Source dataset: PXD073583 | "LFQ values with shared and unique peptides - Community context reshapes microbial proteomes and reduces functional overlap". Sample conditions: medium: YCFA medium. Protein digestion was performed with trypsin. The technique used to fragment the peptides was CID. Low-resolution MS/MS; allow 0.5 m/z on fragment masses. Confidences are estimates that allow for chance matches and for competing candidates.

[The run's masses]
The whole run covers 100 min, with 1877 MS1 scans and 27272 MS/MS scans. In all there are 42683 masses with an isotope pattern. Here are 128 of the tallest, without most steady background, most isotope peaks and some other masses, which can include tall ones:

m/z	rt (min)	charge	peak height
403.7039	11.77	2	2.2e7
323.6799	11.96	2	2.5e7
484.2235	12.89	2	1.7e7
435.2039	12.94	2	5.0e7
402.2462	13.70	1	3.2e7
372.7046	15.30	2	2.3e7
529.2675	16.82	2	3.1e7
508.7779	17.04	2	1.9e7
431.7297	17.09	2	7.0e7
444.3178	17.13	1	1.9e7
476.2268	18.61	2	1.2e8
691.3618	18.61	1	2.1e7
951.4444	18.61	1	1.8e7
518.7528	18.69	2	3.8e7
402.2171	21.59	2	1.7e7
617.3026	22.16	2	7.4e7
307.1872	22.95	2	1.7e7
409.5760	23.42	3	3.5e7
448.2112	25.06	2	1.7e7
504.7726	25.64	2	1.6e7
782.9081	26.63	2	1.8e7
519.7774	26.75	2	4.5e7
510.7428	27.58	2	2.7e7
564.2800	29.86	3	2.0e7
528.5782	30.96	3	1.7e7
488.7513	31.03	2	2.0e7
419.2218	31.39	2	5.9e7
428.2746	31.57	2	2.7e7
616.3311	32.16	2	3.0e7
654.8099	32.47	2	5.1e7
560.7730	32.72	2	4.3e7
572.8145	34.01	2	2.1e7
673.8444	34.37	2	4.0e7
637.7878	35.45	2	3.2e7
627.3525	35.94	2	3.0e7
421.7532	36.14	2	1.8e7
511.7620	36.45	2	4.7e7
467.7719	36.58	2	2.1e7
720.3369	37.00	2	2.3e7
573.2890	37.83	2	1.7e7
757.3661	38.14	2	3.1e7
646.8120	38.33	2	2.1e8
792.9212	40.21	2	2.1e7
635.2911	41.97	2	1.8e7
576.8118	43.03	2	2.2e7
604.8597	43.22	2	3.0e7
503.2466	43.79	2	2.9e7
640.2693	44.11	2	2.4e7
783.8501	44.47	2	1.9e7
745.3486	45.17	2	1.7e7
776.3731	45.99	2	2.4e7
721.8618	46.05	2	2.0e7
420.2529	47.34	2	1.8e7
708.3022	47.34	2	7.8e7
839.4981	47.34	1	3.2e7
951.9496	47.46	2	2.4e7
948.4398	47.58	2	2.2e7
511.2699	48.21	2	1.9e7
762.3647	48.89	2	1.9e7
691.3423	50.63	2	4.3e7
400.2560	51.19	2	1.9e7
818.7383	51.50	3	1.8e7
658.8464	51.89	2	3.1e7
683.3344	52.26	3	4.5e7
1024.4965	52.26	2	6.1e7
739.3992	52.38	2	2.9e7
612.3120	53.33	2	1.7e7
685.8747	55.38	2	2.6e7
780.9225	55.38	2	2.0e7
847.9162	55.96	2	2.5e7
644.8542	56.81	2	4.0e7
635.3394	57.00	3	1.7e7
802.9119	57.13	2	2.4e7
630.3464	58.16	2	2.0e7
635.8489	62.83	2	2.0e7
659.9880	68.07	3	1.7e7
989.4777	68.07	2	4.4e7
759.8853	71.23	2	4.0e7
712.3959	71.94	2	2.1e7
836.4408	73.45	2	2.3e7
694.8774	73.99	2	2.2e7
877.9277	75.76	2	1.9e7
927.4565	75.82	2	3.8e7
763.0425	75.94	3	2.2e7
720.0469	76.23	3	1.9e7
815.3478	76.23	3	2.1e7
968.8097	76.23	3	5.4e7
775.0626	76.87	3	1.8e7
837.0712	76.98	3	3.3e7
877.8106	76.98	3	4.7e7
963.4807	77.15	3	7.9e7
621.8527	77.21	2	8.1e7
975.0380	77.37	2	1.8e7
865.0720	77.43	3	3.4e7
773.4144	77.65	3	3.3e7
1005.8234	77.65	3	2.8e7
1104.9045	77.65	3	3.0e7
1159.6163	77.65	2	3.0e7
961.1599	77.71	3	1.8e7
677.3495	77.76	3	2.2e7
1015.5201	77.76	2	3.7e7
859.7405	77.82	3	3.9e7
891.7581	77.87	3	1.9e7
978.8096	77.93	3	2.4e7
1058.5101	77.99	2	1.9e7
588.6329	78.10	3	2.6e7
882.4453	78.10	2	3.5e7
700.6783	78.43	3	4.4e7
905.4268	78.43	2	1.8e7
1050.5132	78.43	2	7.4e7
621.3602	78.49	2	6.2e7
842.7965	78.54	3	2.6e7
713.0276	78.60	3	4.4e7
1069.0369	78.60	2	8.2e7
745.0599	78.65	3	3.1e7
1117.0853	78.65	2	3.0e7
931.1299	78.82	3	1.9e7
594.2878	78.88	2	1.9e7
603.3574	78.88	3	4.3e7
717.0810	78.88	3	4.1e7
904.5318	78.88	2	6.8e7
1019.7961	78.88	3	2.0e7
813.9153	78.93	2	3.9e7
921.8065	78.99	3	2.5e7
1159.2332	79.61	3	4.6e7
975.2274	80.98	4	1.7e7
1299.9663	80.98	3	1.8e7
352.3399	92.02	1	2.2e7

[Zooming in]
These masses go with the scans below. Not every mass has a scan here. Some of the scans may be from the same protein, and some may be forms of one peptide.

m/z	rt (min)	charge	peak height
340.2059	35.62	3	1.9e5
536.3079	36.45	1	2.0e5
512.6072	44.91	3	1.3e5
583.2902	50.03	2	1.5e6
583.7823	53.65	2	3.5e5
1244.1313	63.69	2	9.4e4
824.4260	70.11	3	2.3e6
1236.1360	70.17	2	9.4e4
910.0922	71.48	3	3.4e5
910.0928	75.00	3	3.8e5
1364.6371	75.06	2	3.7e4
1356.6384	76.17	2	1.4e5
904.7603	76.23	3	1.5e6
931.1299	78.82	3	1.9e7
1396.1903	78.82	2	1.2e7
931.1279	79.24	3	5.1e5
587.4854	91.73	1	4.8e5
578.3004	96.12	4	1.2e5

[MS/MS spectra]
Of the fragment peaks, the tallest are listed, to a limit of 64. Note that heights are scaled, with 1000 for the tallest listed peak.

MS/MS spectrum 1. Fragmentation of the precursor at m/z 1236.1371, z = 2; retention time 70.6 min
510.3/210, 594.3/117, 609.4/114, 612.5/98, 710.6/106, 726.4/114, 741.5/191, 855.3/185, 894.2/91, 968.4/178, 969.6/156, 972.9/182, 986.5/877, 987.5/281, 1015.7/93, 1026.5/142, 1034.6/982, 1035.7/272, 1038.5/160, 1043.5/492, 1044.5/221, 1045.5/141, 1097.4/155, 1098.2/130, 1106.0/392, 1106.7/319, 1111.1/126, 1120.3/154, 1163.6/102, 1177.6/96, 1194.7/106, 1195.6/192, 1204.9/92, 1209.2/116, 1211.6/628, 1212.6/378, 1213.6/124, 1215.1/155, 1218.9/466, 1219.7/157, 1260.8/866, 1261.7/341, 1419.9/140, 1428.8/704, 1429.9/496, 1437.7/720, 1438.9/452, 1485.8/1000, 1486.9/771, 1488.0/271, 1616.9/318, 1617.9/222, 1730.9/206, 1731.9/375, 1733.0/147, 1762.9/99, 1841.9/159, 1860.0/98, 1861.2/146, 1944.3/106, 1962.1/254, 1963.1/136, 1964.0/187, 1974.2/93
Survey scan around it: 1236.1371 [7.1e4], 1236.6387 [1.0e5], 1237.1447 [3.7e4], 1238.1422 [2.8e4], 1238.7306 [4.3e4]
Best hit: FLHTLENMGPAPEPNLTVLYSK
Reliability: 99%
Peak annotations: y4 (510.3), y5 (609.4), y9 (1034.6), y10 (1163.6), y11 (1260.8), y13 (1428.8), y14 (1485.8), y15 (1616.9), y16 (1730.9), y17 (1860.0), y20++ (1106.0), b5 (612.5), b6 (741.5), b7 (855.3), b8 (986.5), b9 (1043.5), b11 (1211.6), b13 (1437.7), b18 (1962.1), y17-H2O (1841.9), b5-H2O (594.3), b8-H2O (968.4), b9-NH3 (1026.5), b11-NH3 (1194.7), b8 13C (987.5), y9 13C (1035.7), b9 13C (1044.5), b11 13C (1212.6), y11 13C (1261.7), y13 13C (1429.9), b13 13C (1438.9), y14 13C (1486.9), y15 13C (1617.9), b18 13C (1963.1)

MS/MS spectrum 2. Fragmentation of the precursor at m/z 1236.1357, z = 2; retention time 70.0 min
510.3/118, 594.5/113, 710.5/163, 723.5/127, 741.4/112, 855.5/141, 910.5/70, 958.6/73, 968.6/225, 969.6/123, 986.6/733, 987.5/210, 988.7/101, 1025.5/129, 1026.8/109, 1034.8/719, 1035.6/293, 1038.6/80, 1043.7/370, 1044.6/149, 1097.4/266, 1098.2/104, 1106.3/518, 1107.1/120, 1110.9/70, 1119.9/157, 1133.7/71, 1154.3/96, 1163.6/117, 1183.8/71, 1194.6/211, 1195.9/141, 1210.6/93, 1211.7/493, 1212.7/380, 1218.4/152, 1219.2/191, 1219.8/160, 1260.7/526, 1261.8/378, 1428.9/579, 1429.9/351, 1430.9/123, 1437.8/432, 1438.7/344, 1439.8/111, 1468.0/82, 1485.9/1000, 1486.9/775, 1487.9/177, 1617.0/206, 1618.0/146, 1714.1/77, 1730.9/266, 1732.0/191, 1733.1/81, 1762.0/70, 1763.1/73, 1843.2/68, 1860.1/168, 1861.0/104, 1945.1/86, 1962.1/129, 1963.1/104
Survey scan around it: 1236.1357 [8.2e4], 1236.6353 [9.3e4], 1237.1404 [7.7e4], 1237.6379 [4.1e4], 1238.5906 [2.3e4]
Same precursor as scan 1. Shared peaks include scan 1's y10, y11, y13, y14, y15, y16, y17 and y20++.
Best hit: FLHTLENMGPAPEPNLTVLYSK
Reliability: 99%
Peak annotations: y4 (510.3), y6 (710.5), y9 (1034.8), y10 (1163.6), y11 (1260.7), y13 (1428.9), y14 (1485.9), y15 (1617.0), y16 (1730.9), y17 (1860.1), y20++ (1106.3), b6 (741.4), b7 (855.5), b8 (986.6), b9 (1043.7), b11 (1211.7), b13 (1437.8), b16 (1762.0), b18 (1962.1), y16-NH3 (1714.1), y17-NH3 (1843.2), b5-H2O (594.5), b6-H2O (723.5), b8-H2O (968.6), b9-H2O (1025.5), b11-NH3 (1194.6), b18-NH3 (1945.1), a8 (958.6), a11 (1183.8), b8 13C (987.5), y9 13C (1035.6), b9 13C (1044.6), b11 13C (1212.7), y11 13C (1261.8), y13 13C (1429.9), b13 13C (1438.7), y14 13C (1486.9), y15 13C (1618.0), y16 13C (1732.0), b16 13C (1763.1), y17 13C (1861.0), b18 13C (1963.1)

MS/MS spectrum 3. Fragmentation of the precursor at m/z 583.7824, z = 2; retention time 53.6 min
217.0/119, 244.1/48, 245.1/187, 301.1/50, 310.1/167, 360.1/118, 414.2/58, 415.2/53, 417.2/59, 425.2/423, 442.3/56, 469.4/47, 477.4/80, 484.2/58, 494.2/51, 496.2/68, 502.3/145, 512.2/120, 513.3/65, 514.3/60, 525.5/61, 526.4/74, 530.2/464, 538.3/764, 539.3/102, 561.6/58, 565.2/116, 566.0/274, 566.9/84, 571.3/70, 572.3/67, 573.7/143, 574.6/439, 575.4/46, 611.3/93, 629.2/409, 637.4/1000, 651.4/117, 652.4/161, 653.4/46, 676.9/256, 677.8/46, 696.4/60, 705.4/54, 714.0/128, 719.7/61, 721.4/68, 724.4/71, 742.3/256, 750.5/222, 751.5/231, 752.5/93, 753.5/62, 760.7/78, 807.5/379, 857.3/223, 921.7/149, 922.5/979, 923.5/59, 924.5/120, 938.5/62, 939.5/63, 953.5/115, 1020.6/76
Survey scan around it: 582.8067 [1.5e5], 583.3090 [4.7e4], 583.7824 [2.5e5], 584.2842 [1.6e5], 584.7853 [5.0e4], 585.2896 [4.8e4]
Best hit: DEN[+0.9840]GLVIDYK
Reliability: 99%
Peak annotations: y2 (310.1), y3 (425.2), y4 (538.3), y5 (637.4), y6 (750.5), y7 (807.5), y8 (922.5), y9++ (526.4), b2 (245.1), b3 (360.1), b4 (417.2), b5 (530.2), b6 (629.2), b7 (742.3), b8 (857.3), b9 (1020.6), b5-H2O (512.2), b6-H2O (611.3), b7-H2O (724.4), a2 (217.0), p-H2O++ (574.6), y4 13C (539.3), y8 13C (923.5)

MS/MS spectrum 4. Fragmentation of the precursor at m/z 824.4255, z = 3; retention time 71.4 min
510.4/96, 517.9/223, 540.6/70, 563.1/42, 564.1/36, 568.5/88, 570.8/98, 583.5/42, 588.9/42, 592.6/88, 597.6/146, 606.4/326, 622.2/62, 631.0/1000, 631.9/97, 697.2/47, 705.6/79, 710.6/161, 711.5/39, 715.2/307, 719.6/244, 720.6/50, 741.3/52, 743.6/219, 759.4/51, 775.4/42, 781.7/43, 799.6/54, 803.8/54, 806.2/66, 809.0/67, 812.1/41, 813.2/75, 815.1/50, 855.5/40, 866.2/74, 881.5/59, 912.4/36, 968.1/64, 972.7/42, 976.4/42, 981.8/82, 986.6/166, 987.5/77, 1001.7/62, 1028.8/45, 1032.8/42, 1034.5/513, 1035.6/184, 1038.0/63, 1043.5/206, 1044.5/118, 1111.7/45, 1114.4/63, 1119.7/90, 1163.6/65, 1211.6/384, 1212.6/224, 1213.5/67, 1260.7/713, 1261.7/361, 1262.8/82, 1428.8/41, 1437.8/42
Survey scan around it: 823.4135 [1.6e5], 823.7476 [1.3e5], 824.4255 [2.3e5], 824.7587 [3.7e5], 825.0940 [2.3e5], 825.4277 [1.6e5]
Same neutral mass as scan 2, in a different charge state. Recurring here: that scan's b9, b11, b13, y4, y9, y10, y11 and y13.
Best hit: FLHTLENMGPAPEPNLTVLYSK
Reliability: 99%
Peak annotations: y4 (510.4), y9 (1034.5), y9++ (517.9), y10 (1163.6), y11 (1260.7), y11++ (631.0), y13 (1428.8), y13++ (715.2), y14++ (743.6), y15++ (809.0), y16++ (866.2), b7 (855.5), b8 (986.6), b9 (1043.5), b10++ (570.8), b11 (1211.6), b11++ (606.4), b13 (1437.8), b13++ (719.6), b16++ (881.5), b18++ (981.8), b20++ (1119.7), y6 or b13-H2O++ (710.6), b8 13C (987.5), y9 13C (1035.6), b9 13C (1044.5), b11 13C (1212.6), y11 13C (1261.7)

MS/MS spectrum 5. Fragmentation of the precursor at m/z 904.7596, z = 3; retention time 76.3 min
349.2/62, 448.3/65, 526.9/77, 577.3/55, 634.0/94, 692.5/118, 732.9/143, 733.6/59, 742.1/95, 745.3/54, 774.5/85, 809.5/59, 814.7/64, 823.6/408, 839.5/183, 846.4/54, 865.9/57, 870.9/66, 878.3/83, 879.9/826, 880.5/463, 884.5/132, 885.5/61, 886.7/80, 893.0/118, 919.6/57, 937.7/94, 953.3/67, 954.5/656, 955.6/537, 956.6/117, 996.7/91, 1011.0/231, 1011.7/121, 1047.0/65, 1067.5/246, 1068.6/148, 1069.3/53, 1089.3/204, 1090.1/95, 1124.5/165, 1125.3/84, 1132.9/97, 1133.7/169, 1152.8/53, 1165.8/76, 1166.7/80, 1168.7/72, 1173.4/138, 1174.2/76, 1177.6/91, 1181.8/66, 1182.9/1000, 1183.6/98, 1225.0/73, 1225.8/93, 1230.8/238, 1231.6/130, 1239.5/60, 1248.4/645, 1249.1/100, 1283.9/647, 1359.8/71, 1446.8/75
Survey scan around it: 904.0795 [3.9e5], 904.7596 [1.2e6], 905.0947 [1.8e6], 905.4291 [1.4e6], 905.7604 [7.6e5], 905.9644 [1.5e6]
Best hit: HMQVGPAYAPITSEYLDFDEVMAK
Reliability: 99%
Peak annotations: y3 (349.2), y4 (448.3), y5 (577.3), y6 (692.5), y7 (839.5), y8 (954.5), y9 (1067.5), y10 (1230.8), y11 (1359.8), y12 (1446.8), y13++ (774.5), y17++ (996.7), b8 (884.5), b10++ (526.9), b11 (1165.8), b12++ (634.0), b14++ (742.1), b15++ (823.6), b17++ (937.7), b18++ (1011.0), b20++ (1132.9), b21++ (1182.9), b22++ (1248.4), b23++ (1283.9), b14-H2O++ (732.9), b16++ or y15++ (879.9), b8 13C (885.5), y10 13C (1231.6)

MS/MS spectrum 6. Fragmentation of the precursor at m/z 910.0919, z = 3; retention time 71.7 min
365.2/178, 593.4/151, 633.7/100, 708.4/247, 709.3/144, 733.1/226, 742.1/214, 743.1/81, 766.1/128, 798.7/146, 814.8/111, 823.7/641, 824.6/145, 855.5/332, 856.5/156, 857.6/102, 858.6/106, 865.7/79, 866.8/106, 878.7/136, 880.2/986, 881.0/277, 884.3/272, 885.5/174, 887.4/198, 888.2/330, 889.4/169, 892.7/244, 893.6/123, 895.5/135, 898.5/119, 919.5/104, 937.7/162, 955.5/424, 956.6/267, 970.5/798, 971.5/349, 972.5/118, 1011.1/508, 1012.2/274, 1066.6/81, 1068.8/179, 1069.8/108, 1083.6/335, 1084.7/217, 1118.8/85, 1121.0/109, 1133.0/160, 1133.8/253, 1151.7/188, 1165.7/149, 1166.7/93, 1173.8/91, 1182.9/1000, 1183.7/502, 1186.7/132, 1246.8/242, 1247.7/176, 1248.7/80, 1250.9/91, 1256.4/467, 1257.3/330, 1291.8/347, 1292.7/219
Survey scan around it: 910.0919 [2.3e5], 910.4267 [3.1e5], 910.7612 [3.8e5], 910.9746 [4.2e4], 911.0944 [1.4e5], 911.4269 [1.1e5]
Against scan 5, the neutral mass is about 16.00 Da heavier. Recurring here: scan 5's b11, b14++, b15++, b17++, b18++, b20++ and b21++. Shifted by that mass, divided by the ion's charge: scan 5's b22++ to 1256.4, b23++ to 1291.8, y3 to 365.2, y5 to 593.4, y6 to 708.4.
Best hit: HMQVGPAYAPITSEYLDFDEVM[+15.9949]AK
Reliability: 99%
Peak annotations: y3 (365.2), y5 (593.4), y6 (708.4), y7 (855.5), y8 (970.5), y9 (1083.6), y15++ (887.4), b9 (955.5), b11 (1165.7), b14++ (742.1), b15++ (823.7), b16++ (880.2), b17++ (937.7), b18++ (1011.1), b19++ (1068.8), b20++ (1133.0), b21++ (1182.9), b22++ (1256.4), b23++ (1291.8), b14-H2O++ (733.1), b21-H2O++ (1173.8), y6 13C (709.3), b9 13C (956.6), y8 13C (971.5), y9 13C (1084.7)

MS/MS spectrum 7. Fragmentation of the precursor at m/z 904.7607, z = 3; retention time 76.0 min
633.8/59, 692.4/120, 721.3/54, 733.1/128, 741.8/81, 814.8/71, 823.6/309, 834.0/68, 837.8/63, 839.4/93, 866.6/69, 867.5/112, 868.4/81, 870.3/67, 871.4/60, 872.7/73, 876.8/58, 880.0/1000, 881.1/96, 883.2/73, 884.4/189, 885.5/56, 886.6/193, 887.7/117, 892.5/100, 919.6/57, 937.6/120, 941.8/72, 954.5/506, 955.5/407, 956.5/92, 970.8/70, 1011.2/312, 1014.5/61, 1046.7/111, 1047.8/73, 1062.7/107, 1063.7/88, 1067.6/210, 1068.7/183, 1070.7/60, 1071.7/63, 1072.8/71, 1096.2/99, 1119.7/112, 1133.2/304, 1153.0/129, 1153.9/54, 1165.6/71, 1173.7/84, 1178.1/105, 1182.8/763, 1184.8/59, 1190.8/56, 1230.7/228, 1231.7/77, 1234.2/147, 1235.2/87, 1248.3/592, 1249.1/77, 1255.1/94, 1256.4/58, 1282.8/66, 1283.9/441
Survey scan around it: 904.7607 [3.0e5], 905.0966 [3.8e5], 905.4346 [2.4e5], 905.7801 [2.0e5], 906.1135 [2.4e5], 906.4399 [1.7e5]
Same precursor as scan 5 and at about the same time. Recurring here: that scan's b21++, b22++, b23++, y6, y7, y8, y9 and y10.
Best hit: HMQVGPAYAPITSEYLDFDEVMAK
Reliability: 99%
Peak annotations: y6 (692.4), y7 (839.4), y8 (954.5), y9 (1067.6), y10 (1230.7), b7 (721.3), b8 (884.4), b11 (1165.6), b12++ (633.8), b14++ (741.8), b15++ (823.6), b17++ (937.6), b18++ (1011.2), b20++ (1133.2), b21++ (1182.8), b22++ (1248.3), b23++ (1283.9), b8-NH3 (867.5), b14-H2O++ (733.1), b21-H2O++ (1173.7), b8 13C (885.5), y10 13C (1231.7)

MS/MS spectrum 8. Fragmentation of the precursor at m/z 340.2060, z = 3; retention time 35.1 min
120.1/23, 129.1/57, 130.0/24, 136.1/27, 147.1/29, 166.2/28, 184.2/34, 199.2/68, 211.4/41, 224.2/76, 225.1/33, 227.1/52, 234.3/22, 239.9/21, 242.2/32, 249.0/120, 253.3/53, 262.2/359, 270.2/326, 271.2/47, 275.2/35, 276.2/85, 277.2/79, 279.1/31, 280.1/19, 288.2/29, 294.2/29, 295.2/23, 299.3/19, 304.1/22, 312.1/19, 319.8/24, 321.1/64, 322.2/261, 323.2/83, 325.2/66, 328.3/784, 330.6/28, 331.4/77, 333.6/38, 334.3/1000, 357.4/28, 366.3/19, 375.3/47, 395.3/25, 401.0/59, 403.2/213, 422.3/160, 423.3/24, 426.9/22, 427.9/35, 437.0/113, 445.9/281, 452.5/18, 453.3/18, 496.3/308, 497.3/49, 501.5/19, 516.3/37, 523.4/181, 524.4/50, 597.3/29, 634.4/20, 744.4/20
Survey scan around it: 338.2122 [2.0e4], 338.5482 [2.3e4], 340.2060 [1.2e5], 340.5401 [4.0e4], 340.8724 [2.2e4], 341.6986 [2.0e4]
Best hit: RLPETFKK
Reliability: 99%
Peak annotations: y1 (147.1), y2 (275.2), y3 (422.3), y4 (523.4), y4++ (262.2), y6++ (375.3), b2 (270.2), b4 (496.3), b4++ (249.0), b5 (597.3), b6 (744.4), b7++ (437.0), a2 (242.2), p-H2O+++ (334.3), immonium F (120.1), y3 13C (423.3), b4 13C (497.3), y4 13C (524.4)

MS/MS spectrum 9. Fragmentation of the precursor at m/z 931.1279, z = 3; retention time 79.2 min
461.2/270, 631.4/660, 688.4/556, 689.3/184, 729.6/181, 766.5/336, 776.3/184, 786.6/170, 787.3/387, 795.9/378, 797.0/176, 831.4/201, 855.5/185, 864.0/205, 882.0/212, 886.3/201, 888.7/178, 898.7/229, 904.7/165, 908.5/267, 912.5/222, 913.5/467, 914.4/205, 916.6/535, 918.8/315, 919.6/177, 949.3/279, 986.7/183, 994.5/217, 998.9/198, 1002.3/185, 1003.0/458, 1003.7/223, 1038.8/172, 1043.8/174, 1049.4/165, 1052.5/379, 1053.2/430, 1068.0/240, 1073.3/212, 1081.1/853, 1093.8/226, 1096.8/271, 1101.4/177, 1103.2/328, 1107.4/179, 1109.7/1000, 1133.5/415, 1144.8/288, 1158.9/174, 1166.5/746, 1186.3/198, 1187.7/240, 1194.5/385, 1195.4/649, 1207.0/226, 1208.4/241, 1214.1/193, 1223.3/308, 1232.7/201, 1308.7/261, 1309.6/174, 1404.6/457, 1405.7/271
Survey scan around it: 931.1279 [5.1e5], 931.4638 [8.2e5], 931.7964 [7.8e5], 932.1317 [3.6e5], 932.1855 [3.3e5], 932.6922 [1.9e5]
Best hit: IPSYNNLFSGDPVWATLEVGGLGGDGR
Reliability: 90%
Peak annotations: y7 (631.4), y8 (688.4), y9 (787.3), y10 (916.6), b11 (1208.4), b13 (1404.6), b14++ (795.9), b15++ (831.4), b16++ (882.0), b18++ (1003.0), b20++ (1081.1), b23++ (1194.5), b24++ (1223.3), b24-H2O++ (1214.1), y5 or b4 (461.2), b19++ or y21++ (1052.5), b22++ or y23++ (1166.5), b13 13C (1405.7)

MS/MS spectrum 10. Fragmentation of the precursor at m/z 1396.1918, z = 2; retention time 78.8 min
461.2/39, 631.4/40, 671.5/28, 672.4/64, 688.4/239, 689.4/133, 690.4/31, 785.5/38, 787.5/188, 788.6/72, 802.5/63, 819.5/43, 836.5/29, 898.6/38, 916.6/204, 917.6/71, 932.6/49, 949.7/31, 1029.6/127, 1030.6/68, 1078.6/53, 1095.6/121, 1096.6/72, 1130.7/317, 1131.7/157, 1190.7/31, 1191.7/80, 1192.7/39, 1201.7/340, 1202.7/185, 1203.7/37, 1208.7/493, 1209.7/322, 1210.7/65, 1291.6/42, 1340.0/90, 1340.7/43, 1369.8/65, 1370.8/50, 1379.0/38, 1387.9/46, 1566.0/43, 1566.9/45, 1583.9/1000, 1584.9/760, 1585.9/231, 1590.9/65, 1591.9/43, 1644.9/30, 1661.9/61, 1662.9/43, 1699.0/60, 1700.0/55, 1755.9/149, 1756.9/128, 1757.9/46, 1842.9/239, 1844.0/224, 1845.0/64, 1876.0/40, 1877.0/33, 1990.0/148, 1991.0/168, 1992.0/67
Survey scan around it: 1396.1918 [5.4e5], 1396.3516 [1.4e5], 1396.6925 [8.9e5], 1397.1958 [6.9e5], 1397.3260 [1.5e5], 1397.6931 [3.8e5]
The same neutral mass as scan 9, in a different charge state and at about the same time. Shared peaks include that scan's b11, y7, y8, y9 and y10.
Best hit: IPSYNNLFSGDPVWATLEVGGLGGDGR
Reliability: 99%
Peak annotations: y7 (631.4), y8 (688.4), y9 (787.5), y10 (916.6), y11 (1029.6), y12 (1130.7), y13 (1201.7), y16 (1583.9), y17 (1699.0), y18 (1755.9), y19 (1842.9), y20 (1990.0), y26++ (1340.0), b6 (689.4), b7 (802.5), b8 (949.7), b11 (1208.7), b14 (1590.9), b15 (1661.9), b17 (1876.0), y10-H2O (898.6), y14-H2O (1369.8), y16-H2O (1566.0), y16-NH3 (1566.9), b6-NH3 (672.4), b7-NH3 (785.5), b8-NH3 (932.6), b11-H2O (1190.7), b11-NH3 (1191.7), b15-NH3 (1644.9), b6 13C (690.4), y9 13C (788.6), y10 13C (917.6), y11 13C (1030.6), y12 13C (1131.7), b11-NH3 13C (1192.7), y13 13C (1202.7), b11 13C (1209.7), y16 13C (1584.9), b14 13C (1591.9), b15 13C (1662.9), y17 13C (1700.0), y18 13C (1756.9), y19 13C (1844.0), b17 13C (1877.0), y20 13C (1991.0)

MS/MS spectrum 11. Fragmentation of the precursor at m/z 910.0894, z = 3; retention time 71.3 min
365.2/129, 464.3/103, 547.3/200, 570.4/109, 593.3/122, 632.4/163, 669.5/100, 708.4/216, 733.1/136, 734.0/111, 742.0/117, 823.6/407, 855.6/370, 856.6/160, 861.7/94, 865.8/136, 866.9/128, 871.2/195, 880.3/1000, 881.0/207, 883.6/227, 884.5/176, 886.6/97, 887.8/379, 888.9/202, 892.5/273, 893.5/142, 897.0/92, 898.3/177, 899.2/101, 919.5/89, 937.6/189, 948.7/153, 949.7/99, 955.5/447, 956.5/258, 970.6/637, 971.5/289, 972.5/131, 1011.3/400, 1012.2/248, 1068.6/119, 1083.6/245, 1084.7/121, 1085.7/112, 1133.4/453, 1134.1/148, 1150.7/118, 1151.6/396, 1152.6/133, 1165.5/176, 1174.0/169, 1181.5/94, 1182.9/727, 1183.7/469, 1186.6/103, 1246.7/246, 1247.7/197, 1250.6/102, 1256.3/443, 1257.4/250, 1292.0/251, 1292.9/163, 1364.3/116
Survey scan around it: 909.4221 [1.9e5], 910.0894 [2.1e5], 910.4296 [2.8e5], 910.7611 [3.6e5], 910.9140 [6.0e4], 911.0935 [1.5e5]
The same precursor as scan 6 and at about the same time. Recurring here: that scan's b23++, y3, y5, y6, y7, y8, y9 and y15++.
Best hit: HMQVGPAYAPITSEYLDFDEVM[+15.9949]AK
Reliability: 99%
Peak annotations: y3 (365.2), y4 (464.3), y5 (593.3), y6 (708.4), y7 (855.6), y8 (970.6), y9 (1083.6), y10 (1246.7), y15++ (887.8), b9 (955.5), b14++ (742.0), b15++ (823.6), b16++ (880.3), b18++ (1011.3), b19++ (1068.6), b20++ (1133.4), b21++ (1182.9), b22++ (1256.3), b23++ (1292.0), b6-H2O (632.4), b14-H2O++ (733.1), b16-H2O++ (871.2), b17++ or b9-H2O (937.6), y7 13C (856.6), b9 13C (956.5), y8 13C (971.5), y9 13C (1084.7), y10 13C (1247.7)

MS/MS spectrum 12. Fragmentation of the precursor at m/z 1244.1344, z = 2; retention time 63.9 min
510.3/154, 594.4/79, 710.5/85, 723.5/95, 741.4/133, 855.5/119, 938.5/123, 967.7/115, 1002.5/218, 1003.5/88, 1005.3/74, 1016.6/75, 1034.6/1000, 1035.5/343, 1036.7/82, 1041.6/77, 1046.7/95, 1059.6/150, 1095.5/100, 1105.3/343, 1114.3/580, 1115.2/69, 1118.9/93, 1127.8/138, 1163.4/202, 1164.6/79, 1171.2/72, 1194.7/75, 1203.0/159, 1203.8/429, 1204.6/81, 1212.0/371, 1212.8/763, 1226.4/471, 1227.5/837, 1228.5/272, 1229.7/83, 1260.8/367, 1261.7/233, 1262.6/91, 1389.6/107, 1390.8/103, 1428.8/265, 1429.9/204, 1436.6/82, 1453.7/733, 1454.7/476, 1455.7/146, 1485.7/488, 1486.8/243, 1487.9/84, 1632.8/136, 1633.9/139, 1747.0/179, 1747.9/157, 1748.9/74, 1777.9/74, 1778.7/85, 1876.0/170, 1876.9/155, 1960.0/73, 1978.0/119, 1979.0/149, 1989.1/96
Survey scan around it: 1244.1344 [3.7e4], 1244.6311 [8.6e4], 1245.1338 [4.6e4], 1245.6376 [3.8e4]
Compared with scan 1, the neutral mass is about 15.99 Da heavier. The peaks in common include scan 1's b6, b7, y4, y9, y10, y11, y13 and y14. Moved by the same mass: scan 1's b8 to 1002.5, b9 to 1059.6, b11 to 1227.5, b13 to 1453.7, b18 to 1978.0.
Best hit: FLHTLENM[+15.9949]GPAPEPNLTVLYSK
Reliability: 99%
Peak annotations: y4 (510.3), y6 (710.5), y9 (1034.6), y10 (1163.4), y11 (1260.8), y13 (1428.8), y14 (1485.7), y15 (1632.8), y16 (1747.0), y17 (1876.0), y17++ (938.5), y18 (1989.1), y20++ (1114.3), b6 (741.4), b7 (855.5), b8 (1002.5), b9 (1059.6), b11 (1227.5), b13 (1453.7), b16 (1777.9), b18 (1978.0), b20++ (1127.8), y9-H2O (1016.6), y20-H2O++ (1105.3), b5-H2O (594.4), b6-H2O (723.5), b9-H2O (1041.6), b13-NH3 (1436.6), b18-H2O (1960.0), b8 13C (1003.5), y9 13C (1035.5), y10 13C (1164.6), b11 13C (1228.5), y11 13C (1261.7), y13 13C (1429.9), b13 13C (1454.7), y14 13C (1486.8), y15 13C (1633.9), y16 13C (1747.9), b16 13C (1778.7), y17 13C (1876.9), b18 13C (1979.0)

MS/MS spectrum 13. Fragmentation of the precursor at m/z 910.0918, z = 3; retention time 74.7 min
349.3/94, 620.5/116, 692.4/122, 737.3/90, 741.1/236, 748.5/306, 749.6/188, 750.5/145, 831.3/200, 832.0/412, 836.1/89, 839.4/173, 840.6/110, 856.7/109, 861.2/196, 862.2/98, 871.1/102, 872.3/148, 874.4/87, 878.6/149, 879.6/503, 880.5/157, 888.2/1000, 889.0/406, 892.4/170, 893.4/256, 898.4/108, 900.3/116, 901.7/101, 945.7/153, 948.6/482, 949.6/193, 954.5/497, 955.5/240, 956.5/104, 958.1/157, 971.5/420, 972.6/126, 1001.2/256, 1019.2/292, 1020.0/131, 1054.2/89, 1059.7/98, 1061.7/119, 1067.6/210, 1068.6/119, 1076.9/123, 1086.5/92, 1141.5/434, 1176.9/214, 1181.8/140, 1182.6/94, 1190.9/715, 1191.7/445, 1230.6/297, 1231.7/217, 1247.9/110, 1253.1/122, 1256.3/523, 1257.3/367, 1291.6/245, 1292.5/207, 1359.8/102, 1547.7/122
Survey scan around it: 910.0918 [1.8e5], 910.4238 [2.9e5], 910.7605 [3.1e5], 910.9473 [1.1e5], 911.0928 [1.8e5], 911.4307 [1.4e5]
Relative to scan 7, this peptide measures about 15.99 Da heavier. Recurring here: that scan's y6, y7, y8, y9 and y10. Shifted by that mass, divided by the ion's charge: that scan's b7 to 737.3, b8 to 900.3, b17++ to 945.7, b18++ to 1019.2, b21++ to 1190.9.
Best hit: HM[+15.9949]QVGPAYAPITSEYLDFDEVMAK
Reliability: 99%
Peak annotations: y3 (349.3), y6 (692.4), y7 (839.4), y8 (954.5), y9 (1067.6), y10 (1230.6), y11 (1359.8), y13 (1547.7), y15++ (879.6), b7 (737.3), b8 (900.3), b9 (971.5), b16++ (888.2), b17++ (945.7), b18++ (1019.2), b19++ (1076.9), b21++ (1190.9), b22++ (1256.3), b23++ (1291.6), y14++ or b15++ (831.3), b21-H2O++ or b11 (1181.8), y7 13C (840.6), y8 13C (955.5), b9 13C (972.6), y10 13C (1231.7)

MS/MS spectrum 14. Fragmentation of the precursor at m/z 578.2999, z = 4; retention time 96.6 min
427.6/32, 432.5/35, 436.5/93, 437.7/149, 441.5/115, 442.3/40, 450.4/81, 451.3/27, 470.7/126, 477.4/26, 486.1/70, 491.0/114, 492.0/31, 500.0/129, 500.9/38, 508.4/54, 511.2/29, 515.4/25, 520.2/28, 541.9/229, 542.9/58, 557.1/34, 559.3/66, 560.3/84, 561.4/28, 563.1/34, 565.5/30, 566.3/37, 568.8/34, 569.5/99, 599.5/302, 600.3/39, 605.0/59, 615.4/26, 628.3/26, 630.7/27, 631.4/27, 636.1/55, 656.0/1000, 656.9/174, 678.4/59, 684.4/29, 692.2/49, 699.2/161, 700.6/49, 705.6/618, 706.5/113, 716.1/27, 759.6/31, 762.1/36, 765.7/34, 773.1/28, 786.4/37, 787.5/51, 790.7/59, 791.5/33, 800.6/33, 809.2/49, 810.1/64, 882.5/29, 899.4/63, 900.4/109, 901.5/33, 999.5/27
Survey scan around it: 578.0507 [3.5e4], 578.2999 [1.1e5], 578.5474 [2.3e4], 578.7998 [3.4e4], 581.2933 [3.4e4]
Best hit: TIRDEN[+0.9840]GLVIDYKVEGDFPK with an M+1 precursor
Reliability: 85%
Peak annotations: y9++ (541.9), y10++ (599.5), y11++ (656.0), y11+++ (437.7), y12++ (705.6), y12+++ (470.7), y18+++ (699.2), b5 (615.4), b7 (787.5), b8 (900.4), b9 (999.5)

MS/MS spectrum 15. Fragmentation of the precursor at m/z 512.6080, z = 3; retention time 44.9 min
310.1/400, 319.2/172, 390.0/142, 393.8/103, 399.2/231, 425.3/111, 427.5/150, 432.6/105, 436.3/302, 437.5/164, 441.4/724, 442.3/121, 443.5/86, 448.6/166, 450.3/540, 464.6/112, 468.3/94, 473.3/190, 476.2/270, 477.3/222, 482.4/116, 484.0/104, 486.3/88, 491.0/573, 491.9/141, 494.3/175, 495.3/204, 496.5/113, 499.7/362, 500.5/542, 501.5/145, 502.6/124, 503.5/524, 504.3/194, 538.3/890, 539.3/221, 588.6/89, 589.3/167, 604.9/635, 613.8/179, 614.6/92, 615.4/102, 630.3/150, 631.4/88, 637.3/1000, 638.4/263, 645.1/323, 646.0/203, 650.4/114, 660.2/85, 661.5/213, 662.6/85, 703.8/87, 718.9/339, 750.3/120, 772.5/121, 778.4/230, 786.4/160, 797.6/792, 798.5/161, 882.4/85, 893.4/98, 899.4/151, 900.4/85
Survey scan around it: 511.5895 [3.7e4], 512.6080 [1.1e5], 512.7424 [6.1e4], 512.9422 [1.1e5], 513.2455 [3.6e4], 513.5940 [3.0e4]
Against scan 3, the neutral mass is about 369.25 Da heavier. Shared peaks include that scan's y2, y3, y4, y5 and y6. Moved by the same mass: that scan's b4 to 786.4 (b7 here), b5 to 899.4 (b8 here).
Best hit: TIRDENGLVIDYK
Reliability: 99%
Peak annotations: y2 (310.1), y3 (425.3), y4 (538.3), y5 (637.3), y6 (750.3), y11++ (661.5), b4 (486.3), b5 (615.4), b7 (786.4), b7++ (393.8), b8 (899.4), b8++ (450.3), b9++ (499.7), b11++ (613.8), b9-H2O++ (491.0), b11-H2O++ (604.9), y11+++ or b8-H2O++ (441.4), y4 13C (539.3), y5 13C (638.4), b8 13C (900.4)

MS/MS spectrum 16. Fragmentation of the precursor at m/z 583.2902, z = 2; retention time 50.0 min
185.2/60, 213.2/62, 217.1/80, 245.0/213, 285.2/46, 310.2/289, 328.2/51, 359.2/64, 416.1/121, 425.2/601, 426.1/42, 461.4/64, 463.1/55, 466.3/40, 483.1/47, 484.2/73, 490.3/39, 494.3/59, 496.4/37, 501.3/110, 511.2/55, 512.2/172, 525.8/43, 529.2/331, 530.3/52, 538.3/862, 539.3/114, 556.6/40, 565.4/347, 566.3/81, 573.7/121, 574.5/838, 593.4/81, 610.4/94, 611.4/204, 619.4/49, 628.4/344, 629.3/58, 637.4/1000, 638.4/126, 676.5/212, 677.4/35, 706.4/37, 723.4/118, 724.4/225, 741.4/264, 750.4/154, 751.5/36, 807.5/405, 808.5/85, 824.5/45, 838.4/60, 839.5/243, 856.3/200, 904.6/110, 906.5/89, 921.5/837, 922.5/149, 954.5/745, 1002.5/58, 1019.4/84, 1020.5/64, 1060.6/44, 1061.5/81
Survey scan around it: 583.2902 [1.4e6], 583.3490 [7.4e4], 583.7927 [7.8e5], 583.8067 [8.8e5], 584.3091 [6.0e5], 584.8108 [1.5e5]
Against scan 3, the neutral mass is about 0.98 Da lighter. Recurring here: scan 3's b2, y2, y3, y4, y5, y6 and y7.
Best hit: DENGLVIDYK
Reliability: 99%
Peak annotations: y2 (310.2), y3 (425.2), y4 (538.3), y5 (637.4), y6 (750.4), y7 (807.5), y8 (921.5), y8++ (461.4), y9++ (525.8), b2 (245.0), b3 (359.2), b4 (416.1), b5 (529.2), b6 (628.4), b7 (741.4), b8 (856.3), b9 (1019.4), y5-H2O (619.4), b5-H2O (511.2), b5-NH3 (512.2), b6-H2O (610.4), b6-NH3 (611.4), b7-H2O (723.4), b7-NH3 (724.4), b8-H2O (838.4), b8-NH3 (839.5), b9-NH3 (1002.5), a2 (217.1), a5 (501.3), p-H2O++ (574.5), y3 13C (426.1), b5 13C (530.3), y4 13C (539.3), b6 13C (629.3), y5 13C (638.4), y6 13C (751.5), y7 13C (808.5), y8 13C (922.5), b9 13C (1020.5)

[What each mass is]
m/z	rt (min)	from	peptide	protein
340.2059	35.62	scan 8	RLPETFKK	Formate acetyltransferase (A0A1M5ZWD1)
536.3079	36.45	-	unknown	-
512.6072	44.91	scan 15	TIRDENGLVIDYK	Formate acetyltransferase (A0A1M5ZWD1)
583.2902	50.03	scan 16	DENGLVIDYK	Formate acetyltransferase (A0A1M5ZWD1)
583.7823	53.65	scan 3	DEN[+0.9840]GLVIDYK	Formate acetyltransferase (A0A1M5ZWD1)
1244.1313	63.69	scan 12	FLHTLENM[+15.9949]GPAPEPNLTVLYSK	Formate acetyltransferase (A0A1M5ZWD1)
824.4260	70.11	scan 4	FLHTLENMGPAPEPNLTVLYSK	Formate acetyltransferase (A0A1M5ZWD1)
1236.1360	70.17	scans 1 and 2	FLHTLENMGPAPEPNLTVLYSK	Formate acetyltransferase (A0A1M5ZWD1)
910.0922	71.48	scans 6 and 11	HMQVGPAYAPITSEYLDFDEVM[+15.9949]AK	Formate acetyltransferase (A0A1M5ZWD1)
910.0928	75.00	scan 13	HM[+15.9949]QVGPAYAPITSEYLDFDEVMAK	Formate acetyltransferase (A0A1M5ZWD1)
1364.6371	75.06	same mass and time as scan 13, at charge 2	HM[+15.9949]QVGPAYAPITSEYLDFDEVMAK	Formate acetyltransferase (A0A1M5ZWD1)
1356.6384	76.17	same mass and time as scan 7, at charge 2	HMQVGPAYAPITSEYLDFDEVMAK	Formate acetyltransferase (A0A1M5ZWD1)
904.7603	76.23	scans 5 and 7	HMQVGPAYAPITSEYLDFDEVMAK	Formate acetyltransferase (A0A1M5ZWD1)
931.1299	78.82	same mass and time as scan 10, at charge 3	IPSYNNLFSGDPVWATLEVGGLGGDGR	Formate acetyltransferase (A0A1M5ZWD1)
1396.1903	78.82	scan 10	IPSYNNLFSGDPVWATLEVGGLGGDGR	Formate acetyltransferase (A0A1M5ZWD1)
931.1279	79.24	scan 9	IPSYNNLFSGDPVWATLEVGGLGGDGR	Formate acetyltransferase (A0A1M5ZWD1)
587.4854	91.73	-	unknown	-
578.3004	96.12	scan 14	TIRDEN[+0.9840]GLVIDYKVEGDFPK with an M+1 precursor	Formate acetyltransferase (A0A1M5ZWD1)

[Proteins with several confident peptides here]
- Scans 1, 2, 3, 4, 5, 6, 7, 8, 9, 10, 11, 12, 13, 14, 15 and 16: 7 peptides of Formate acetyltransferase (SAMN02745229_02783, A0A1M5ZWD1, Butyrivibrio fibrisolvens). These scans cover residues 323-349, 359-388, 463-486 and 554-573 of its 764 residues.